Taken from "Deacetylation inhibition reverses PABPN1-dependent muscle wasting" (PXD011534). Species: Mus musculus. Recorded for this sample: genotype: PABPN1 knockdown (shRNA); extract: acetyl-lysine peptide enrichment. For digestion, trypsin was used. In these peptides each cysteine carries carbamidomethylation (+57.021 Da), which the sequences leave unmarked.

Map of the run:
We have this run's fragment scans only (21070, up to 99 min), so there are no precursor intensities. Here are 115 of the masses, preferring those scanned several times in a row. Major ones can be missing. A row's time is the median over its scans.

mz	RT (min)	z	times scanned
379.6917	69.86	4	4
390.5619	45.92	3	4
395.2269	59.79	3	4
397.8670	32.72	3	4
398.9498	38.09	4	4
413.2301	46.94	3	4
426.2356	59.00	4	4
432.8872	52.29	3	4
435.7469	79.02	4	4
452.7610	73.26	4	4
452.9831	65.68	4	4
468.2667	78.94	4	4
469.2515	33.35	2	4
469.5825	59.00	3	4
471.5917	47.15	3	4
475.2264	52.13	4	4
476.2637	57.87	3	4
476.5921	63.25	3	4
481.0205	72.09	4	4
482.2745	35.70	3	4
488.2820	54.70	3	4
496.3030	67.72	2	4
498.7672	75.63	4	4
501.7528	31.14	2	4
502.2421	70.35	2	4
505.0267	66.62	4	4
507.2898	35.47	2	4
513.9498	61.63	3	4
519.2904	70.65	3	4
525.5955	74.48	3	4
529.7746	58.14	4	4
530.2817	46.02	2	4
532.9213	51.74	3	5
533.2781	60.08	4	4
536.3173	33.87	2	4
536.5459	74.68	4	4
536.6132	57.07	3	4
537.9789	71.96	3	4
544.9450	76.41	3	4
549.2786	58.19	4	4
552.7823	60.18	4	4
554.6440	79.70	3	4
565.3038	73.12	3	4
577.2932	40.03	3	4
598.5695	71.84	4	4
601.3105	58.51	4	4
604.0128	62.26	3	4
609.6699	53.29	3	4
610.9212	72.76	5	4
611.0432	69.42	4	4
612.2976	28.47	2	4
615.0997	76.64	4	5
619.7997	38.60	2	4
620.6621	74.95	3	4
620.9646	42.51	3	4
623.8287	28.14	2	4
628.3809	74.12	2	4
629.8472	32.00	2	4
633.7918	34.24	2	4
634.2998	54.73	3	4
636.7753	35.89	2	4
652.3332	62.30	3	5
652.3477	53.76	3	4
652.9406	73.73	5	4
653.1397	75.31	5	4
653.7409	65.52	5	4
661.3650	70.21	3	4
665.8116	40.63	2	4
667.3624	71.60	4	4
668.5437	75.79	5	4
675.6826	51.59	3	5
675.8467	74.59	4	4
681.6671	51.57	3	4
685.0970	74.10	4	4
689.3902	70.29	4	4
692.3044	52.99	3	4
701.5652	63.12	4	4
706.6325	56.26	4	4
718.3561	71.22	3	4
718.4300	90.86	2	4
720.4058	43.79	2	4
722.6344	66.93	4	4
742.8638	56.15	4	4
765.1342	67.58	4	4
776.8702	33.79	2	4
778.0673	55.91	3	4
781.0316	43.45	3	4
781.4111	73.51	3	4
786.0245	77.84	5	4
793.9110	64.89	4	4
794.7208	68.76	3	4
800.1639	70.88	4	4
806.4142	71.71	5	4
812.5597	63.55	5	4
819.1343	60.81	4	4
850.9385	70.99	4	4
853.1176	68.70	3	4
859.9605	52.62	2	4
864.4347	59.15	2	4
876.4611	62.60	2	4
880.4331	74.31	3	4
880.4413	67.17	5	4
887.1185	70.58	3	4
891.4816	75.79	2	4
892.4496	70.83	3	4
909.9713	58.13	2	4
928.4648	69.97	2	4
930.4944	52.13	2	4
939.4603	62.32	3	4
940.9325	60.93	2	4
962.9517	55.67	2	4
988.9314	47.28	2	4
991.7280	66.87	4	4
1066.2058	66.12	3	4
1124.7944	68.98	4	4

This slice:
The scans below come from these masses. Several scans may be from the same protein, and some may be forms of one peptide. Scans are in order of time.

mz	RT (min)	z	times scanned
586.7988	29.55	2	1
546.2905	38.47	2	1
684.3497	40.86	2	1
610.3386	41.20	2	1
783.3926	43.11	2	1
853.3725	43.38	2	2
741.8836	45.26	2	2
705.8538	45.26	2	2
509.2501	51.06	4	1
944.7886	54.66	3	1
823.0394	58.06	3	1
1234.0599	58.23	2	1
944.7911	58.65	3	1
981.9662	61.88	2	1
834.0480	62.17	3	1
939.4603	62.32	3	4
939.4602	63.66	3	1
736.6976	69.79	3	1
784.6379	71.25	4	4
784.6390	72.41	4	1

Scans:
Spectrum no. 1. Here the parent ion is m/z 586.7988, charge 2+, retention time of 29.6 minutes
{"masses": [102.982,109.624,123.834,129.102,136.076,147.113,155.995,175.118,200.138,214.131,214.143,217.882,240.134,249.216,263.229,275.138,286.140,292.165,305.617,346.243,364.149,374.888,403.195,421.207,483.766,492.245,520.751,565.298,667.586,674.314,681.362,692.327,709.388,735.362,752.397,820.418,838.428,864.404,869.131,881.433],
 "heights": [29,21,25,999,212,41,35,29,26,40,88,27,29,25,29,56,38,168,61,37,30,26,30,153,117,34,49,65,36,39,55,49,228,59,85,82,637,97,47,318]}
Leading candidate: YKENYEKAK (tentative); or YKEAYEK(+43.01)AK (speculative)
Different peptides fit this precursor.
Peak labels for the leading candidate:
129.102  y1-H2O
881.433  y7
136.076  Imm-Y
292.165  b2
421.207  b3
864.404  y7-NH3
752.397  y6
735.362  y6-NH3
275.138  b2-NH3
147.113  y1
346.243  y3
492.245  int(YEKA)
403.195  b3-H2O
200.138  y2-H2O

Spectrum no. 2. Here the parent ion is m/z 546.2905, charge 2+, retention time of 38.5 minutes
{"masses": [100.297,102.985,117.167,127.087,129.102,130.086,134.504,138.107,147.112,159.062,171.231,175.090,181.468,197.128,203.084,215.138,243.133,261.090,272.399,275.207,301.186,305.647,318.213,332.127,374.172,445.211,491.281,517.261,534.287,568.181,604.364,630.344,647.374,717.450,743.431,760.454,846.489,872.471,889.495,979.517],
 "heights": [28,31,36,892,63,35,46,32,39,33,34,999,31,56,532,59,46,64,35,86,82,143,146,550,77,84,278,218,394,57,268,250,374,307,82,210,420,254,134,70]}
Leading candidate: AMEIISEK(+43.01)K (good)
Peak labels:
175.090  a2
332.127  b3
203.084  b2
534.287  y4
647.374  y5
872.471  y7-NH3
630.344  y5-NH3
517.261  y4-NH3
760.454  y6
318.213  y2
889.495  y7
445.211  b4
301.186  y2-NH3
743.431  y6-NH3
374.172  int(MEI)
261.090  int(ME)
129.102  y1-H2O
215.138  int(EI-CO)
243.133  int(EI)
147.112  y1
130.086  y1-NH3

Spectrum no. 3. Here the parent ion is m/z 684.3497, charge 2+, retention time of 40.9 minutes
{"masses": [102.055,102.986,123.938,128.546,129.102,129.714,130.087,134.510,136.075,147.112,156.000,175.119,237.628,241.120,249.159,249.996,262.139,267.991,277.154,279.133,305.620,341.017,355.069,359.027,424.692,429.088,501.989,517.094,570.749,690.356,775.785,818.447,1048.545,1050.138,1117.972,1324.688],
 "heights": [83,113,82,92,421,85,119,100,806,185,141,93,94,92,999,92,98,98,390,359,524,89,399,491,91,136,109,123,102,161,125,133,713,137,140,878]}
Leading candidate: LYTEK(+42.01)WNKDK isolated at M+1 (tentative); or (+42.01)-LYTEKWNKDK isolated at M+1 (speculative)
The doubt is over which residue is modified.
Peak labels for the leading candidate:
249.159  a2
136.075  Imm-Y
129.102  y1-H2O
277.154  b2
147.112  y1
690.356  y5
130.087  y1-NH3
262.139  y2
102.055  Imm-E

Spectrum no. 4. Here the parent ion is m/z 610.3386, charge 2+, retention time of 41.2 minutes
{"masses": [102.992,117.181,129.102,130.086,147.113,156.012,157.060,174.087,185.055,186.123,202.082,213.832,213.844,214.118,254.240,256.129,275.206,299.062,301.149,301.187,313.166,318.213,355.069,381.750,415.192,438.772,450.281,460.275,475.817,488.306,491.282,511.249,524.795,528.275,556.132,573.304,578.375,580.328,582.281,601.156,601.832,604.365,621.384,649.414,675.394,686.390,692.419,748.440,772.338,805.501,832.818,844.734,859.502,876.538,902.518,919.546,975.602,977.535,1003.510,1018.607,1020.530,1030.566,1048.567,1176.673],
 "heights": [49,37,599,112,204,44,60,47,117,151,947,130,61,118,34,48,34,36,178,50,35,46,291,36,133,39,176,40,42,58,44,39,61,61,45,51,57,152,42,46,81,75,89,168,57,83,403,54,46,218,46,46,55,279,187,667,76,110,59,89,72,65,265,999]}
Leading candidate: K(+42.01)AMEIISEKK isolated at M+1 (fair)
Peak labels:
129.102  y1-H2O
1048.567  y9
147.113  y1
130.086  y1-NH3
977.535  y8
604.365  y5
1030.566  y9-H2O
528.275  b9-NH3++
524.795  y9++
491.282  y4
275.206  y2

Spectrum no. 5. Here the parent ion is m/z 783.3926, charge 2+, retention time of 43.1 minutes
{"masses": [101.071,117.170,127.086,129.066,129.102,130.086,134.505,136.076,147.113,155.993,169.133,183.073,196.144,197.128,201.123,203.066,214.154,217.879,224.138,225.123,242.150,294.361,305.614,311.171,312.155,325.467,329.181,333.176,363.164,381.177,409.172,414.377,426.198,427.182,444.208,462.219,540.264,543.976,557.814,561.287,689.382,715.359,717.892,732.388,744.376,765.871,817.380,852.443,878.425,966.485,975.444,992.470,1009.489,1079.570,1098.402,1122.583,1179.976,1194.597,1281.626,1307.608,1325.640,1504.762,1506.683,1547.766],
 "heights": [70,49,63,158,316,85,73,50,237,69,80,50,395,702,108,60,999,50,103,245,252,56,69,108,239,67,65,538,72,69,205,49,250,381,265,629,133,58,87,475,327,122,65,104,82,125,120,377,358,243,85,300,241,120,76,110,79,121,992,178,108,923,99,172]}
Leading candidate: QLSDLNYK(+43.01)VEGEK (good)
Peak labels:
214.154  a2
462.219  y4
333.176  y3
561.287  y5
427.182  b4-NH3
878.425  y7-NH3
129.102  y1-H2O
992.470  y8-NH3
444.208  b4
242.150  b2
426.198  b4-H2O
225.123  b2-NH3
1009.489  y8
312.155  b3-NH3
147.113  y1
1307.608  y11-NH3
540.264  b5-NH3
715.359  y6-NH3
817.380  b7-NH3
1122.583  y9
201.123  int(LS)
311.171  b3-H2O
732.388  y6
224.138  b2-H2O
130.086  y1-NH3
101.071  a1
329.181  b3
203.066  int(SD)
136.076  Imm-Y

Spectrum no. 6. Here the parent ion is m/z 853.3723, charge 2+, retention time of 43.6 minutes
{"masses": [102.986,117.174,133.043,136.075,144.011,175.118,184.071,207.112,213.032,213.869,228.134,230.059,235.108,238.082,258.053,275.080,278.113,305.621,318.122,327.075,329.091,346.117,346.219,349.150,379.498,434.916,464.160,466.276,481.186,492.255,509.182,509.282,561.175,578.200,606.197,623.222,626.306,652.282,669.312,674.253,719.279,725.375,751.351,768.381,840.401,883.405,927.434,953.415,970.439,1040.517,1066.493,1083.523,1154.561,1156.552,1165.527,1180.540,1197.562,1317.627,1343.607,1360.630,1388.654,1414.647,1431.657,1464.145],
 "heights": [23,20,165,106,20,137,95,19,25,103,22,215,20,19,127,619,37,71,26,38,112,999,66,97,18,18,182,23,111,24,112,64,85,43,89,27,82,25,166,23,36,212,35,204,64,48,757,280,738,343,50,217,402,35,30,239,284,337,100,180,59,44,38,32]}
Leading candidate: CNAYNISDVCYK(+43.01)R (good)
Peak labels:
346.117  b3
970.439  y7
275.080  b2
1197.562  y9
953.415  y7-NH3
1180.540  y9-NH3
1083.523  y8
768.381  y5
1360.630  y10
669.312  y4
133.043  a1
175.118  y1
258.053  b2-NH3
509.182  b4
329.091  b3-NH3
481.186  a4
136.075  Imm-Y
1343.607  y10-NH3
349.150  int(NAY)
606.197  b5-NH3
346.219  y2
509.282  y3
1066.493  y8-NH3
883.405  y6
1414.647  y11-NH3
1431.657  y11
278.113  int(YN)
719.279  b6-NH3
751.351  y5-NH3
623.222  b5
318.122  a3
652.282  y4-NH3
492.255  y3-NH3
228.134  int(NI)
235.108  int(AY)
207.112  int(AY-CO)

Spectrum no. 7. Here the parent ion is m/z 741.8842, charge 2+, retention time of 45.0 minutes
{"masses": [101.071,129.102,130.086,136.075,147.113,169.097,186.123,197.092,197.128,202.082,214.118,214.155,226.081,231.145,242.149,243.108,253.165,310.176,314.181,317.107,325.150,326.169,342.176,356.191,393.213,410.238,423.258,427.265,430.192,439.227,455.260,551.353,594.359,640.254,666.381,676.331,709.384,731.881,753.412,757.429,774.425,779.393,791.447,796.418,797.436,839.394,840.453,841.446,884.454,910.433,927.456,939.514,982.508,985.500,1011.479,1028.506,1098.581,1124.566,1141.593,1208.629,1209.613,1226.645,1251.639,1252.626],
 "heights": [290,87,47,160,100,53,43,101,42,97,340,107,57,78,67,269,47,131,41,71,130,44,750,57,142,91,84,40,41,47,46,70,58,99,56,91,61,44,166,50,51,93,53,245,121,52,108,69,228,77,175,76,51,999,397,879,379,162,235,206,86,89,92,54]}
Leading candidate: VNQITMSDK(+43.01)LYK (good)
Peak labels:
1028.506  y8
342.176  b3
1011.479  y8-NH3
214.118  b2
101.071  Imm-Q
243.108  int(NQ)
796.418  y6
1141.593  y9
927.456  y7
1124.566  y9-NH3
136.075  Imm-Y
310.176  y2
325.150  b3-NH3
214.155  int(QI-CO)
197.092  b2-NH3
147.113  y1
779.393  y6-NH3
1251.639  y10-H2O
129.102  y1-H2O
423.258  y3
910.433  y7-NH3
242.149  int(QI)
709.384  y5
594.359  y4
356.191  int(NQI)
1252.626  y10-NH3
130.086  y1-NH3
455.260  b4
186.123  a2
314.181  a3
427.265  a4

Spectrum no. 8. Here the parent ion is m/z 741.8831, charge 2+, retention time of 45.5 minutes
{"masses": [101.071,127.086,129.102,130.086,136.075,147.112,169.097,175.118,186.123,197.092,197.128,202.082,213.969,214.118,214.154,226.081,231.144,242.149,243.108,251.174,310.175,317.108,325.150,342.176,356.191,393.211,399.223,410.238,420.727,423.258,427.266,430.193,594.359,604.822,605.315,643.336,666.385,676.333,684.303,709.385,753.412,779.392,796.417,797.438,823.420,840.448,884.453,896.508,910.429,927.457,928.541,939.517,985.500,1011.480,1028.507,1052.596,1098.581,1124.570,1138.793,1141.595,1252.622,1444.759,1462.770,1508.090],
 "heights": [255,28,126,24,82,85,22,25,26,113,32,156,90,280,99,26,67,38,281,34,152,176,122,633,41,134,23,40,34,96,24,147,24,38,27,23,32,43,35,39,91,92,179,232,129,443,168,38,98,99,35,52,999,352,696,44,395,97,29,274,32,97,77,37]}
Same precursor as scan 7 and at about the same time. Shared peaks include that scan's y2, y3, y4, y5, y6, y7, y8 and y9.
Leading candidate: VNQITMSDK(+43.01)LYK (good)
Peak labels:
1028.507  y8
342.176  b3
1011.480  y8-NH3
243.108  int(NQ)
214.118  b2
1141.595  y9
101.071  Imm-Q
796.417  y6
310.175  y2
129.102  y1-H2O
325.150  b3-NH3
197.092  b2-NH3
214.154  int(QI-CO)
927.457  y7
910.429  y7-NH3
1124.570  y9-NH3
423.258  y3
779.392  y6-NH3
147.112  y1
136.075  Imm-Y
356.191  int(NQI)
709.385  y5
242.149  int(QI)
1252.622  y10-NH3
186.123  a2
594.359  y4
130.086  y1-NH3

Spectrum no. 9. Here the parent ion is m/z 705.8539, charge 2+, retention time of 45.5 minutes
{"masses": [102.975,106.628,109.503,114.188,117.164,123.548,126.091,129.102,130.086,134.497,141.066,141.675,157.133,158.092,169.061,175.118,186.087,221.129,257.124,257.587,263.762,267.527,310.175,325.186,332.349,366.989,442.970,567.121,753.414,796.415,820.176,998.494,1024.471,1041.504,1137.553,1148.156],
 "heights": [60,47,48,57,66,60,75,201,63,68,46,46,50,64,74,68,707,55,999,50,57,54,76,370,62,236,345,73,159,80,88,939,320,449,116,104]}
Leading candidate: ANAIN(+0.98)MSDK(+42.01)LYK (speculative)
Peak labels:
257.124  b3
186.087  b2
1041.504  y8
1024.471  y8-NH3
129.102  y1-H2O
1137.553  y9-NH3
310.175  y2
126.091  Imm-K(ac)-NH3
169.061  b2-NH3
158.092  a2
130.086  y1-NH3

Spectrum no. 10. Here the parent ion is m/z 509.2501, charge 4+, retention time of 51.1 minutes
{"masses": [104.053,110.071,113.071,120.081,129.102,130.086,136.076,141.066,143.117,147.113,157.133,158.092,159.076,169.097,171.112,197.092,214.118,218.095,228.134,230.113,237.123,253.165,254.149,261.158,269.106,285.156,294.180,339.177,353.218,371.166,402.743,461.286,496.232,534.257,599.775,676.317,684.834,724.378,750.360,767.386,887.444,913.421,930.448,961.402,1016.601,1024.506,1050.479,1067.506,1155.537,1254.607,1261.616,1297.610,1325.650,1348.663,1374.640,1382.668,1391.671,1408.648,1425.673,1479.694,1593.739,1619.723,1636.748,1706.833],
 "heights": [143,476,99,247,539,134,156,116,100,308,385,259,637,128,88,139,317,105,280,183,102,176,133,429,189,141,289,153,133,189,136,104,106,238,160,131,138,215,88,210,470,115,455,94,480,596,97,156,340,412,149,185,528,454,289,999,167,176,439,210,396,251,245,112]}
Leading candidate: unassigned

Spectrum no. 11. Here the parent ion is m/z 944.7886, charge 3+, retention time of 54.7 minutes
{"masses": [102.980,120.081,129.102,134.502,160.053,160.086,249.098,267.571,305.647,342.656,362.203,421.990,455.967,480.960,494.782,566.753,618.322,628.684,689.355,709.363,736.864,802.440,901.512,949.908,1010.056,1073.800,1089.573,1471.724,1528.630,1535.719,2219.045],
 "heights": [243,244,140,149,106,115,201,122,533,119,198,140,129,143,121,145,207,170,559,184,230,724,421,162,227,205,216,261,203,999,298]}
Leading candidate: QHPDTIK(+42.01)FTSVPDSM(+15.99)GMVLAQQNTK isolated at M+1 (tentative); or Q(+0.98)HPDTIK(+42.01)FTSVPDSM(+15.99)GMVLAQQNTK (tentative); or QHPDTIK(+42.01)FTSVP(+15.99)DSMGMVLAQQNTK isolated at M+1 (speculative)
Peak labels for the leading candidate:
1535.719  y14
802.440  y7
689.355  y6
901.512  y8
1471.724  y14-CH4SO
120.081  Imm-F
1089.573  y10
618.322  y5
249.098  b2-NH3
362.203  y3
129.102  y1-H2O

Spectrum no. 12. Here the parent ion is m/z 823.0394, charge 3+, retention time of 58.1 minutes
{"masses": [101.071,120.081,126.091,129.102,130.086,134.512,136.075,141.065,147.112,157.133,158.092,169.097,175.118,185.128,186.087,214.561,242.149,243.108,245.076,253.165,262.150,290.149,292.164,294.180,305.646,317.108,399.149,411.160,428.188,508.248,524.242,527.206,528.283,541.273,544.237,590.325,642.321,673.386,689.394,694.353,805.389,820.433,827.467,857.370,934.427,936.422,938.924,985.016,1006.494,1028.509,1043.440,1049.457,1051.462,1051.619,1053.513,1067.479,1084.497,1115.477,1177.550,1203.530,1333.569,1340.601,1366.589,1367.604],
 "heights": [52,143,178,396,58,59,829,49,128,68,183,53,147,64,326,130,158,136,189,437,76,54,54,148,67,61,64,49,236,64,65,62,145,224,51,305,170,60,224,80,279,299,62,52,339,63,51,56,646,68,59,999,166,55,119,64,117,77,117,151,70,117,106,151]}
Leading candidate: NANQIQSDNVYK(+42.01)DEYNSFFK isolated at M+1 (fair); or NANQIQSDN(+0.98)VYK(+42.01)DEYNSFFK (speculative)
The extra dalton could be deamidation or an isotope peak.
Peak labels for the leading candidate:
1049.457  y8
136.075  Imm-Y
129.102  y1-H2O
934.427  y7
186.087  b2
805.389  y6
428.188  b4
541.273  b5
245.076  int(DE)
158.092  a2
126.091  Imm-K(ac)-NH3
642.321  y5
242.149  int(QI)
294.180  y2
528.283  y4
120.081  Imm-F
243.108  int(NQ)
147.112  y1
1084.497  b10
524.242  b5-NH3
1067.479  b10-NH3
317.108  int(SDN)
130.086  y1-NH3
101.071  Imm-Q
411.160  b4-NH3

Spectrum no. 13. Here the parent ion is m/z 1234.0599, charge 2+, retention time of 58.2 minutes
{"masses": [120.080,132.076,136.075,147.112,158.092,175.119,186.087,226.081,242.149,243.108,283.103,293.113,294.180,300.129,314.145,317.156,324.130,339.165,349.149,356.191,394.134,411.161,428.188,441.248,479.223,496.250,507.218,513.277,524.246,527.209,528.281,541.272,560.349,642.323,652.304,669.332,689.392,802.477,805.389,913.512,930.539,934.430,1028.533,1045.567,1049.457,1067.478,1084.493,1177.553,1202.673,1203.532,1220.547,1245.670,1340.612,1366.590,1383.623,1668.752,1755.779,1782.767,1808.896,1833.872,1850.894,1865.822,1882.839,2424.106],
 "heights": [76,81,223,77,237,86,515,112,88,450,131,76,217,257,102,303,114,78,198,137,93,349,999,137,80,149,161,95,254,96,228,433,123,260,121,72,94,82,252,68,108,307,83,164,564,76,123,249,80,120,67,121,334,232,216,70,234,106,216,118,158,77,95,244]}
Leading candidate: NANQIQSDNVYK(+42.01)DEYNSFFK isolated at M+1 (good)
Peak labels:
428.188  b4
1049.457  y8
186.087  b2
243.108  int(NQ)
541.272  b5
411.161  b4-NH3
934.430  y7
642.323  y5
300.129  b3
524.246  b5-NH3
805.389  y6
158.092  a2
528.281  y4
136.075  Imm-Y
294.180  y2
349.149  int(NSF)
441.248  y3
356.191  int(NQI)
283.103  b3-NH3
1084.493  b10
652.304  b6-NH3
314.145  int(ANQ)
513.277  a5
242.149  int(QI)
147.112  y1
1067.478  b10-NH3
293.113  int(EY)
120.080  Imm-F
669.332  b6

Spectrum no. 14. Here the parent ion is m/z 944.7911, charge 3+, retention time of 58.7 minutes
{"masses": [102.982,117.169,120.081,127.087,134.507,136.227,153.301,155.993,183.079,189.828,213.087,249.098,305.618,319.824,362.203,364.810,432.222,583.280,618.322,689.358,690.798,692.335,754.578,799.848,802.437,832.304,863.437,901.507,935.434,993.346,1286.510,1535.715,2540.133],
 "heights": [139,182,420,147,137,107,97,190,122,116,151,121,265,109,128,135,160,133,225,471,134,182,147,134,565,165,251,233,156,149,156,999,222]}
Leading candidate: QHPDTIK(+42.01)FTSVPDSM(+15.99)GMVLAQQNTK isolated at M+1 (tentative); or QHPDTIK(+42.01)FTSVPDSMGM(+15.99)VLAQQNTK isolated at M+1 (speculative); or QHPDTIK(+42.01)FTSVP(+15.99)DSMGMVLAQQNTK isolated at M+1 (speculative)
The doubt is over which residue is modified.
Peak labels for the leading candidate:
1535.715  y14
802.437  y7
689.358  y6
120.081  Imm-F
901.507  y8
618.322  y5
692.335  b6
213.087  int(PD)
362.203  y3
249.098  b2-NH3

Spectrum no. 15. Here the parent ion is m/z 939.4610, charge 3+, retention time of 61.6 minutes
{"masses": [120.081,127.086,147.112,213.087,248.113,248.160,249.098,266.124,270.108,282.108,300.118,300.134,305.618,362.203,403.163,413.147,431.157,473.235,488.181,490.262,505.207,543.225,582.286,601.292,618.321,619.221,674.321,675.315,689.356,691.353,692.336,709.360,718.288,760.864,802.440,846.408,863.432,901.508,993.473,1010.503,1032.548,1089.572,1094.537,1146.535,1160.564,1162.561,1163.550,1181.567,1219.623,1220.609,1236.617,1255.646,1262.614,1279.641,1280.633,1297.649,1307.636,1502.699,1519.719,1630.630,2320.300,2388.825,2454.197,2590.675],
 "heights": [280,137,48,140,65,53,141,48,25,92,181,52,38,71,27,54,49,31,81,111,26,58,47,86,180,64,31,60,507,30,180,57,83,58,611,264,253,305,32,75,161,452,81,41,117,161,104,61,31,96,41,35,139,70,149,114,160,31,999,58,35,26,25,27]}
Leading candidate: QHPDTIK(+43.01)FTSVPDSMGMVLAQQNTK (good)
Peak labels:
1519.719  y14
802.440  y7
689.356  y6
1089.572  y10
901.508  y8
120.081  Imm-F
846.408  b7-NH3
863.432  b7
300.118  int(PDS)
618.321  y5
692.336  b6
1032.548  y9
1307.636  y12
1280.633  b11-NH3
249.098  b2-NH3
213.087  int(PD)
1297.649  b11
490.262  y4
1220.609  y11
282.108  int(PDS-H2O)
601.292  y5-NH3
488.181  int(PDSMG)
1010.503  b8
362.203  y3
1279.641  b11-H2O
248.113  b2-H2O
619.221  int(PDSMGM)
675.315  b6-NH3
248.160  y2
431.157  int(PDSM)
266.124  b2
147.112  y1
993.473  b8-NH3
473.235  y4-NH3
1502.699  y14-NH3
674.321  b6-H2O
2454.197  y22

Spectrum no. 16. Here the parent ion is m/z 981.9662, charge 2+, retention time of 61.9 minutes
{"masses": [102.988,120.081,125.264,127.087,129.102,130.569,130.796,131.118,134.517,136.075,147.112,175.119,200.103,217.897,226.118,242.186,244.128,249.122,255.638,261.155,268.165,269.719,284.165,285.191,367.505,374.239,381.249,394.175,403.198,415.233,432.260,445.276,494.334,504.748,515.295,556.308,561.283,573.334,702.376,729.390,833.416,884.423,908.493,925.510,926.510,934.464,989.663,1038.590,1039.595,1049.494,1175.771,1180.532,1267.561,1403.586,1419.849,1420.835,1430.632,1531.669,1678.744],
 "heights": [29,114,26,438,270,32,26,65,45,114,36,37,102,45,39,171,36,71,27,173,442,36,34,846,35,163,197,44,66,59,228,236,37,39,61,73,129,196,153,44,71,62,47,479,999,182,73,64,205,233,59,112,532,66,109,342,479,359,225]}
Leading candidate: LK(+42.01)FTYSMDTMEQALNK isolated at M+1 (firm)
Peak labels:
1267.561  y11
1430.632  y12
1531.669  y13
129.102  y1-H2O
445.276  y4
1049.494  y9
1678.744  y14
573.334  y5
934.464  y8
261.155  y2
374.239  y3
702.376  y6
136.075  Imm-Y
120.081  Imm-F
1180.532  y10
556.308  y5-NH3
833.416  y7
244.128  y2-NH3
147.112  y1

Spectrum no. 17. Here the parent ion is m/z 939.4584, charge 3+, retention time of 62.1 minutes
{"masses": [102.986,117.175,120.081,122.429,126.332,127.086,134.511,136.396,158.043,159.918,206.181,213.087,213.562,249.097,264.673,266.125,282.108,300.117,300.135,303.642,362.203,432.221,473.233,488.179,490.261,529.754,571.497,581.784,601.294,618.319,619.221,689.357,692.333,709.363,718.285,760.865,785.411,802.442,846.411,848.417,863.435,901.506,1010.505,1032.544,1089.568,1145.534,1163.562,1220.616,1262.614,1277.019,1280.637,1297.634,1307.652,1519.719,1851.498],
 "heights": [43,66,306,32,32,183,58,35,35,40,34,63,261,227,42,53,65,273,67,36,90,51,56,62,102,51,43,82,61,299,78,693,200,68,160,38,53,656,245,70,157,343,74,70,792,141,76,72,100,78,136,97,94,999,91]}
Same precursor as scan 15 and at about the same time. Recurring here: that scan's y6, y7, y8, y9, y10, y11, y12 and y14.
Leading candidate: QHPDTIK(+43.01)FTSVPDSMGMVLAQQNTK (good)
Peak labels:
1519.719  y14
1089.568  y10
689.357  y6
802.442  y7
901.506  y8
120.081  Imm-F
618.319  y5
300.117  int(PDS)
846.411  b7-NH3
249.097  b2-NH3
692.333  b6
863.435  b7
1280.637  b11-NH3
490.261  y4
1297.634  b11
1307.652  y12
362.203  y3
619.221  int(PDSMGM)
1010.505  b8
1220.616  y11
1032.544  y9
282.108  int(PDS-H2O)
213.087  int(PD)
488.179  int(PDSMG)
601.294  y5-NH3
473.233  y4-NH3
785.411  y7-NH3
266.125  b2
432.221  b7++

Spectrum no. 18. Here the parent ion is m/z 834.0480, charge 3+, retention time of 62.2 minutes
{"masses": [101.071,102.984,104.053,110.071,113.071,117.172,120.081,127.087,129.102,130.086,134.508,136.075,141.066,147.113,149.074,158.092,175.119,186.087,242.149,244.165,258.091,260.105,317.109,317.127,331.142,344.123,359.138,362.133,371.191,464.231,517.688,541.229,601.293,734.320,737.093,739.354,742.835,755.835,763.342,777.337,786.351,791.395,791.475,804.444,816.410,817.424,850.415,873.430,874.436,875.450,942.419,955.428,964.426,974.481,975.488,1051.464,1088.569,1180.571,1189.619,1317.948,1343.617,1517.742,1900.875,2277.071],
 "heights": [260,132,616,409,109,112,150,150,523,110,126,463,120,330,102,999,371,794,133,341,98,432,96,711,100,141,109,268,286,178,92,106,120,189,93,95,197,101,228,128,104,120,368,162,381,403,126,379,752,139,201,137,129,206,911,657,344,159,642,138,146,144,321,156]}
Leading candidate: NAMQIQSDNLYK(+42.01)SDFTHWMK isolated at M+1 (tentative); or NAMQIQSDN(+0.98)LYK(+42.01)SDFTHWMK (speculative); or NAMQ(+0.98)IQSDNLYK(+42.01)SDFTHWMK (speculative); or NAMQIQ(+0.98)SDNLYK(+42.01)SDFTHWMK (speculative)
The extra dalton could be deamidation or an isotope peak.
Peak labels for the leading candidate:
158.092  a2
186.087  b2
317.127  b3
1051.464  y8
104.053  Imm-M
129.102  y1-H2O
136.075  Imm-Y
110.071  Imm-H
147.113  y1
101.071  Imm-Q
464.231  y3
120.081  Imm-F
964.426  y7
601.293  y4
130.086  y1-NH3
331.142  int(AMQ)
317.109  int(SDN)

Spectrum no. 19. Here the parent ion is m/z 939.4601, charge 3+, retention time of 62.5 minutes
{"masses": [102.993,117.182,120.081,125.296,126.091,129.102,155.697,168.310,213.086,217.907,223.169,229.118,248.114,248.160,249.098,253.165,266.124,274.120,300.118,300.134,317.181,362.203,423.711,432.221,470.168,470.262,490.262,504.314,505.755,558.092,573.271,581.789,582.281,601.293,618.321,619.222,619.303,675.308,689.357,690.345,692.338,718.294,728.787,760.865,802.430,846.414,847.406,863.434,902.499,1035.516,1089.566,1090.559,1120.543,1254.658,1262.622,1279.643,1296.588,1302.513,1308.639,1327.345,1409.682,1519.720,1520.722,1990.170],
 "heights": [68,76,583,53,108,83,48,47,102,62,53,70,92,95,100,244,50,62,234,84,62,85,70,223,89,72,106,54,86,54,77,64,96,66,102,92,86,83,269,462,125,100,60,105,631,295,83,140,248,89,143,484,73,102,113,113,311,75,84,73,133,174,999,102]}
Leading candidate: QHPDTIK(+42.01)FTSVPDSMGMVLAQQNTK isolated at M+1 (fair); or QHPDTIK(+42.01)FTSVPDSMGMVLAQ(+0.98)QNTK (speculative)
The extra dalton could be deamidation or an isotope peak.
Peak labels for the leading candidate:
1520.722  y14 isotope
802.430  y7
120.081  Imm-F
689.357  y6
300.118  int(PDS)
1519.720  y14
1089.566  y10
692.338  b6
1279.643  b11-NH3
126.091  Imm-K(ac)-NH3
490.262  y4
618.321  y5
249.098  b2-NH3
248.160  y2
619.222  int(PDSMGM)
248.114  b2-H2O
362.203  y3
129.102  y1-H2O
675.308  b6-NH3
601.293  y5-NH3
266.124  b2

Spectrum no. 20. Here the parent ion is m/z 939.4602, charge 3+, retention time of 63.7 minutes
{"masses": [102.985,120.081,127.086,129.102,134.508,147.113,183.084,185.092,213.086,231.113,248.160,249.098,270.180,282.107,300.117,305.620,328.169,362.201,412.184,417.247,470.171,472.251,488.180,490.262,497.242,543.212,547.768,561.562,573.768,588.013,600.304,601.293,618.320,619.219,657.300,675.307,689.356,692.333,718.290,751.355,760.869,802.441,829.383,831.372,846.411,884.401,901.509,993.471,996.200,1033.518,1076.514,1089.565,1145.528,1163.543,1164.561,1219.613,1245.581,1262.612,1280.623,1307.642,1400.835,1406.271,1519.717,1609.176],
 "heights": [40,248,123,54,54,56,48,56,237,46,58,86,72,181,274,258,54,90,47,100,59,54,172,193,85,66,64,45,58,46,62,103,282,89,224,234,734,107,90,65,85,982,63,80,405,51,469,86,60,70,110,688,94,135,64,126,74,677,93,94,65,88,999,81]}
Leading candidate: QHPDTIK(+42.01)FTSVPDSMGMVLAQQNTK isolated at M+1 (firm)
Peak labels:
1519.717  y14
802.441  y7
689.356  y6
1089.565  y10
901.509  y8
618.320  y5
300.117  int(PDS)
120.081  Imm-F
213.086  int(PD)
675.307  b6-NH3
490.262  y4
282.107  int(PDS-H2O)
488.180  int(PDSMG)
692.333  b6
601.293  y5-NH3
1307.642  y12
362.201  y3
619.219  int(PDSMGM)
249.098  b2-NH3
751.355  y14-H2O++
600.304  y5-H2O
248.160  y2
147.113  y1
185.092  int(PD-CO)
472.251  y4-H2O
129.102  y1-H2O

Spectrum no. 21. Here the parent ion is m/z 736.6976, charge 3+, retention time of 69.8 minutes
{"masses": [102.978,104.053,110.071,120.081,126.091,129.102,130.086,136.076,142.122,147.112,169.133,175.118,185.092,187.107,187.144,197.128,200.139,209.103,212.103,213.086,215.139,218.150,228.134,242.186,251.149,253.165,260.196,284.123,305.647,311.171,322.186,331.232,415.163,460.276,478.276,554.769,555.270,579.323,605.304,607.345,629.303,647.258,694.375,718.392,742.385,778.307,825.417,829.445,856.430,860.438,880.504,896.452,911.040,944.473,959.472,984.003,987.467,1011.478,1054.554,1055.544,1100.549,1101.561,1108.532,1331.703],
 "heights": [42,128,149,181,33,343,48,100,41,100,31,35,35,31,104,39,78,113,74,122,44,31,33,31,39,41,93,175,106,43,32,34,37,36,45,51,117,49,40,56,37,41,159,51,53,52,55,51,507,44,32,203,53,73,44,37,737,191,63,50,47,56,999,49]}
Leading candidate: NIIHTYNMLPDAMSFELAK (firm)
Peak labels:
1108.532  y10
987.467  b8
856.430  b7
129.102  y1-H2O
896.452  y8
1011.478  y9
120.081  Imm-F
284.123  int(PDA)
694.375  y6
110.071  Imm-H
104.053  Imm-M
213.086  int(PD)
147.112  y1
136.076  Imm-Y
200.139  a2
607.345  y5
1101.561  b9 isotope
825.417  y7
742.385  b6
554.769  y10++
579.323  b5
130.086  y1-NH3
1100.549  b9
478.276  b4
959.472  a8
251.149  int(IH)
415.163  int(PDAM)
460.276  y4
185.092  int(PD-CO)
331.232  y3
228.134  b2
218.150  y2

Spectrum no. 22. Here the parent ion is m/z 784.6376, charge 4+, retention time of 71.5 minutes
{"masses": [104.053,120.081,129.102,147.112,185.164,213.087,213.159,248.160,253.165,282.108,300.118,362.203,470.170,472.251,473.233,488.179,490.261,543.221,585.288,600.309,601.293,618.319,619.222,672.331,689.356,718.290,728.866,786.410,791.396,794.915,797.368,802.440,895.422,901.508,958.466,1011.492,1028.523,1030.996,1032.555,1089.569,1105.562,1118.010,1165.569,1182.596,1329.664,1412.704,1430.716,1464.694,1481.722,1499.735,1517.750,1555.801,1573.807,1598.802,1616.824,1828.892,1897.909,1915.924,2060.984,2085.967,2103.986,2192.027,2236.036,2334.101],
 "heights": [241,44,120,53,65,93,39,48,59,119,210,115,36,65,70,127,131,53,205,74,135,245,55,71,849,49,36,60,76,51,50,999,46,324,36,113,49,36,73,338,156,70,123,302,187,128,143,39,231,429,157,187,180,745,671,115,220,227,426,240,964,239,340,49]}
Relative to scan 15, the neutral mass is about 319.16 Da heavier. The peaks in common include that scan's y3, y4, y5, y6, y7, y8, y9 and y10. Shifted by that mass: that scan's b2 to 585.288 (b4 here), b6 to 1011.492 (b8 here), b7 to 1182.596 (b9 here), b8 to 1329.664 (b10 here), b11 to 1616.824 (b13 here).
Leading candidate: YRQHPDTIK(+43.01)FTSVPDSMGMVLAQQNTK (good)
Peak labels:
802.440  y7
2103.986  b18
689.356  y6
1598.802  b13-H2O
1616.824  b13
1499.735  b12-H2O
1089.569  y10
901.508  y8
1182.596  b9
618.319  y5
104.053  Imm-M
2085.967  b18-H2O
1915.924  b16
1897.909  b16-H2O
300.118  int(PDS)
585.288  b4
1329.664  b10
1517.750  b12
1430.716  b11
601.293  y5-NH3
490.261  y4
1412.704  b11-H2O
488.179  int(PDSMG)
1165.569  b9-NH3
129.102  y1-H2O
282.108  int(PDS-H2O)
1828.892  b15
362.203  y3
1011.492  b8
213.087  int(PD)
600.309  y5-H2O
1032.555  y9
672.331  y6-NH3
473.233  y4-NH3
1118.010  b19++
472.251  y4-H2O
185.164  int(VL-CO)
619.222  int(PDSMGM)
147.112  y1
797.368  b6
2334.101  b20
248.160  y2
895.422  y17-NH3++
120.081  Imm-F
213.159  int(VL)
958.466  b16++

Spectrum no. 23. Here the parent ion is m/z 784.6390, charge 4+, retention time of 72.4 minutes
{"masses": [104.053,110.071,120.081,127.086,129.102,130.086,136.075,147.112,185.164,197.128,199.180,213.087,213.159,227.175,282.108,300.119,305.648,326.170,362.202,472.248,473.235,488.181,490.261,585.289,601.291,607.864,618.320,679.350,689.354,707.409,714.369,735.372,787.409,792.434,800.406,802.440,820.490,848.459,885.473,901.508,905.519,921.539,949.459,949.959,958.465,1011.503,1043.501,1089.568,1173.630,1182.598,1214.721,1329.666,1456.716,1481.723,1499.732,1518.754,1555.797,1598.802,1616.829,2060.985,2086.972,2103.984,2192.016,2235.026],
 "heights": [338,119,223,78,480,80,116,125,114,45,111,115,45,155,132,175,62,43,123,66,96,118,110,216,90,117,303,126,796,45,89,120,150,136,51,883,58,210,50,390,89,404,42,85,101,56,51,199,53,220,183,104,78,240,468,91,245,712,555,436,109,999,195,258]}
Same precursor as scan 22. Recurring here: that scan's y1, y3, y4, y5, y6, y7, y8 and y10.
Leading candidate: YRQHPDTIK(+43.01)FTSVPDSMGMVLAQQNTK (good)
Peak labels:
2103.984  b18
802.440  y7
689.354  y6
1598.802  b13-H2O
129.102  y1-H2O
1499.732  b12-H2O
901.508  y8
104.053  Imm-M
618.320  y5
2235.026  b19
120.081  Imm-F
1182.598  b9
585.289  b4
1089.568  y10
300.119  int(PDS)
282.108  int(PDS-H2O)
147.112  y1
362.202  y3
110.071  Imm-H
488.181  int(PDSMG)
136.075  Imm-Y
213.087  int(PD)
185.164  int(VL-CO)
490.261  y4
2086.972  b18-NH3
1329.666  b10
958.465  b16++
473.235  y4-NH3
601.291  y5-NH3
949.959  b16-NH3++
130.086  y1-NH3
472.248  y4-H2O
1011.503  b8
1043.501  b18-H2O++
213.159  int(VL)
197.128  int(VP)
949.459  b16-H2O++

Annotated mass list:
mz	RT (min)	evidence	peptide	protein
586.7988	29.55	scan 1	YKENYEKAK (uncertain)	-
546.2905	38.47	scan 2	AMEIISEK(+43.01)K	Neb
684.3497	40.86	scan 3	LYTEK(+42.01)WNKDK isolated at M+1 (uncertain)	Neb, if the peptide is right
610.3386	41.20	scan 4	K(+42.01)AMEIISEKK isolated at M+1 (uncertain)	Neb, if the peptide is right
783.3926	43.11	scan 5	QLSDLNYK(+43.01)VEGEK	Neb
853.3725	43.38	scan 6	CNAYNISDVCYK(+43.01)R	Neb
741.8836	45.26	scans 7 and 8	VNQITMSDK(+43.01)LYK	Neb
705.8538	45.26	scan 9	ANAIN(+0.98)MSDK(+42.01)LYK (only a guess)	Neb, if the peptide is right
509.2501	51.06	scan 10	no label	-
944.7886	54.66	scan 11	QHPDTIK(+42.01)FTSVPDSM(+15.99)GMVLAQQNTK isolated at M+1 (modification uncertain)	Neb
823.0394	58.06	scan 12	NANQIQSDNVYK(+42.01)DEYNSFFK isolated at M+1 (uncertain)	Neb
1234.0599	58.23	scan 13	NANQIQSDNVYK(+42.01)DEYNSFFK isolated at M+1	Neb
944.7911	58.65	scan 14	QHPDTIK(+42.01)FTSVPDSM(+15.99)GMVLAQQNTK isolated at M+1 (site uncertain)	Neb
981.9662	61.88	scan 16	LK(+42.01)FTYSMDTMEQALNK isolated at M+1	Neb
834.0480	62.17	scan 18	NAMQIQSDNLYK(+42.01)SDFTHWMK isolated at M+1 (uncertain)	Neb
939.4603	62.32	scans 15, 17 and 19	QHPDTIK(+43.01)FTSVPDSMGMVLAQQNTK	Neb
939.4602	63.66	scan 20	QHPDTIK(+42.01)FTSVPDSMGMVLAQQNTK isolated at M+1	Neb
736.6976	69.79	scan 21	NIIHTYNMLPDAMSFELAK	Neb
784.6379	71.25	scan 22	YRQHPDTIK(+43.01)FTSVPDSMGMVLAQQNTK	Neb
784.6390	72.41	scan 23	YRQHPDTIK(+43.01)FTSVPDSMGMVLAQQNTK	Neb

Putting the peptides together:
- Scans 2, 5, 6, 7, 8, 11, 12, 13, 14, 15, 16, 17, 18, 19, 20, 21, 22 and 23: 10 peptides of Nebulin (Neb, A0A571BF58). These scans cover residues 1281-1293, 1421-1440, 1467-1506, 1665-1684, 1718-1733, 1769-1780, 1890-1908 and 1946-1954 of its 7523 residues. Scans 3, 4 and 9 may belong here too.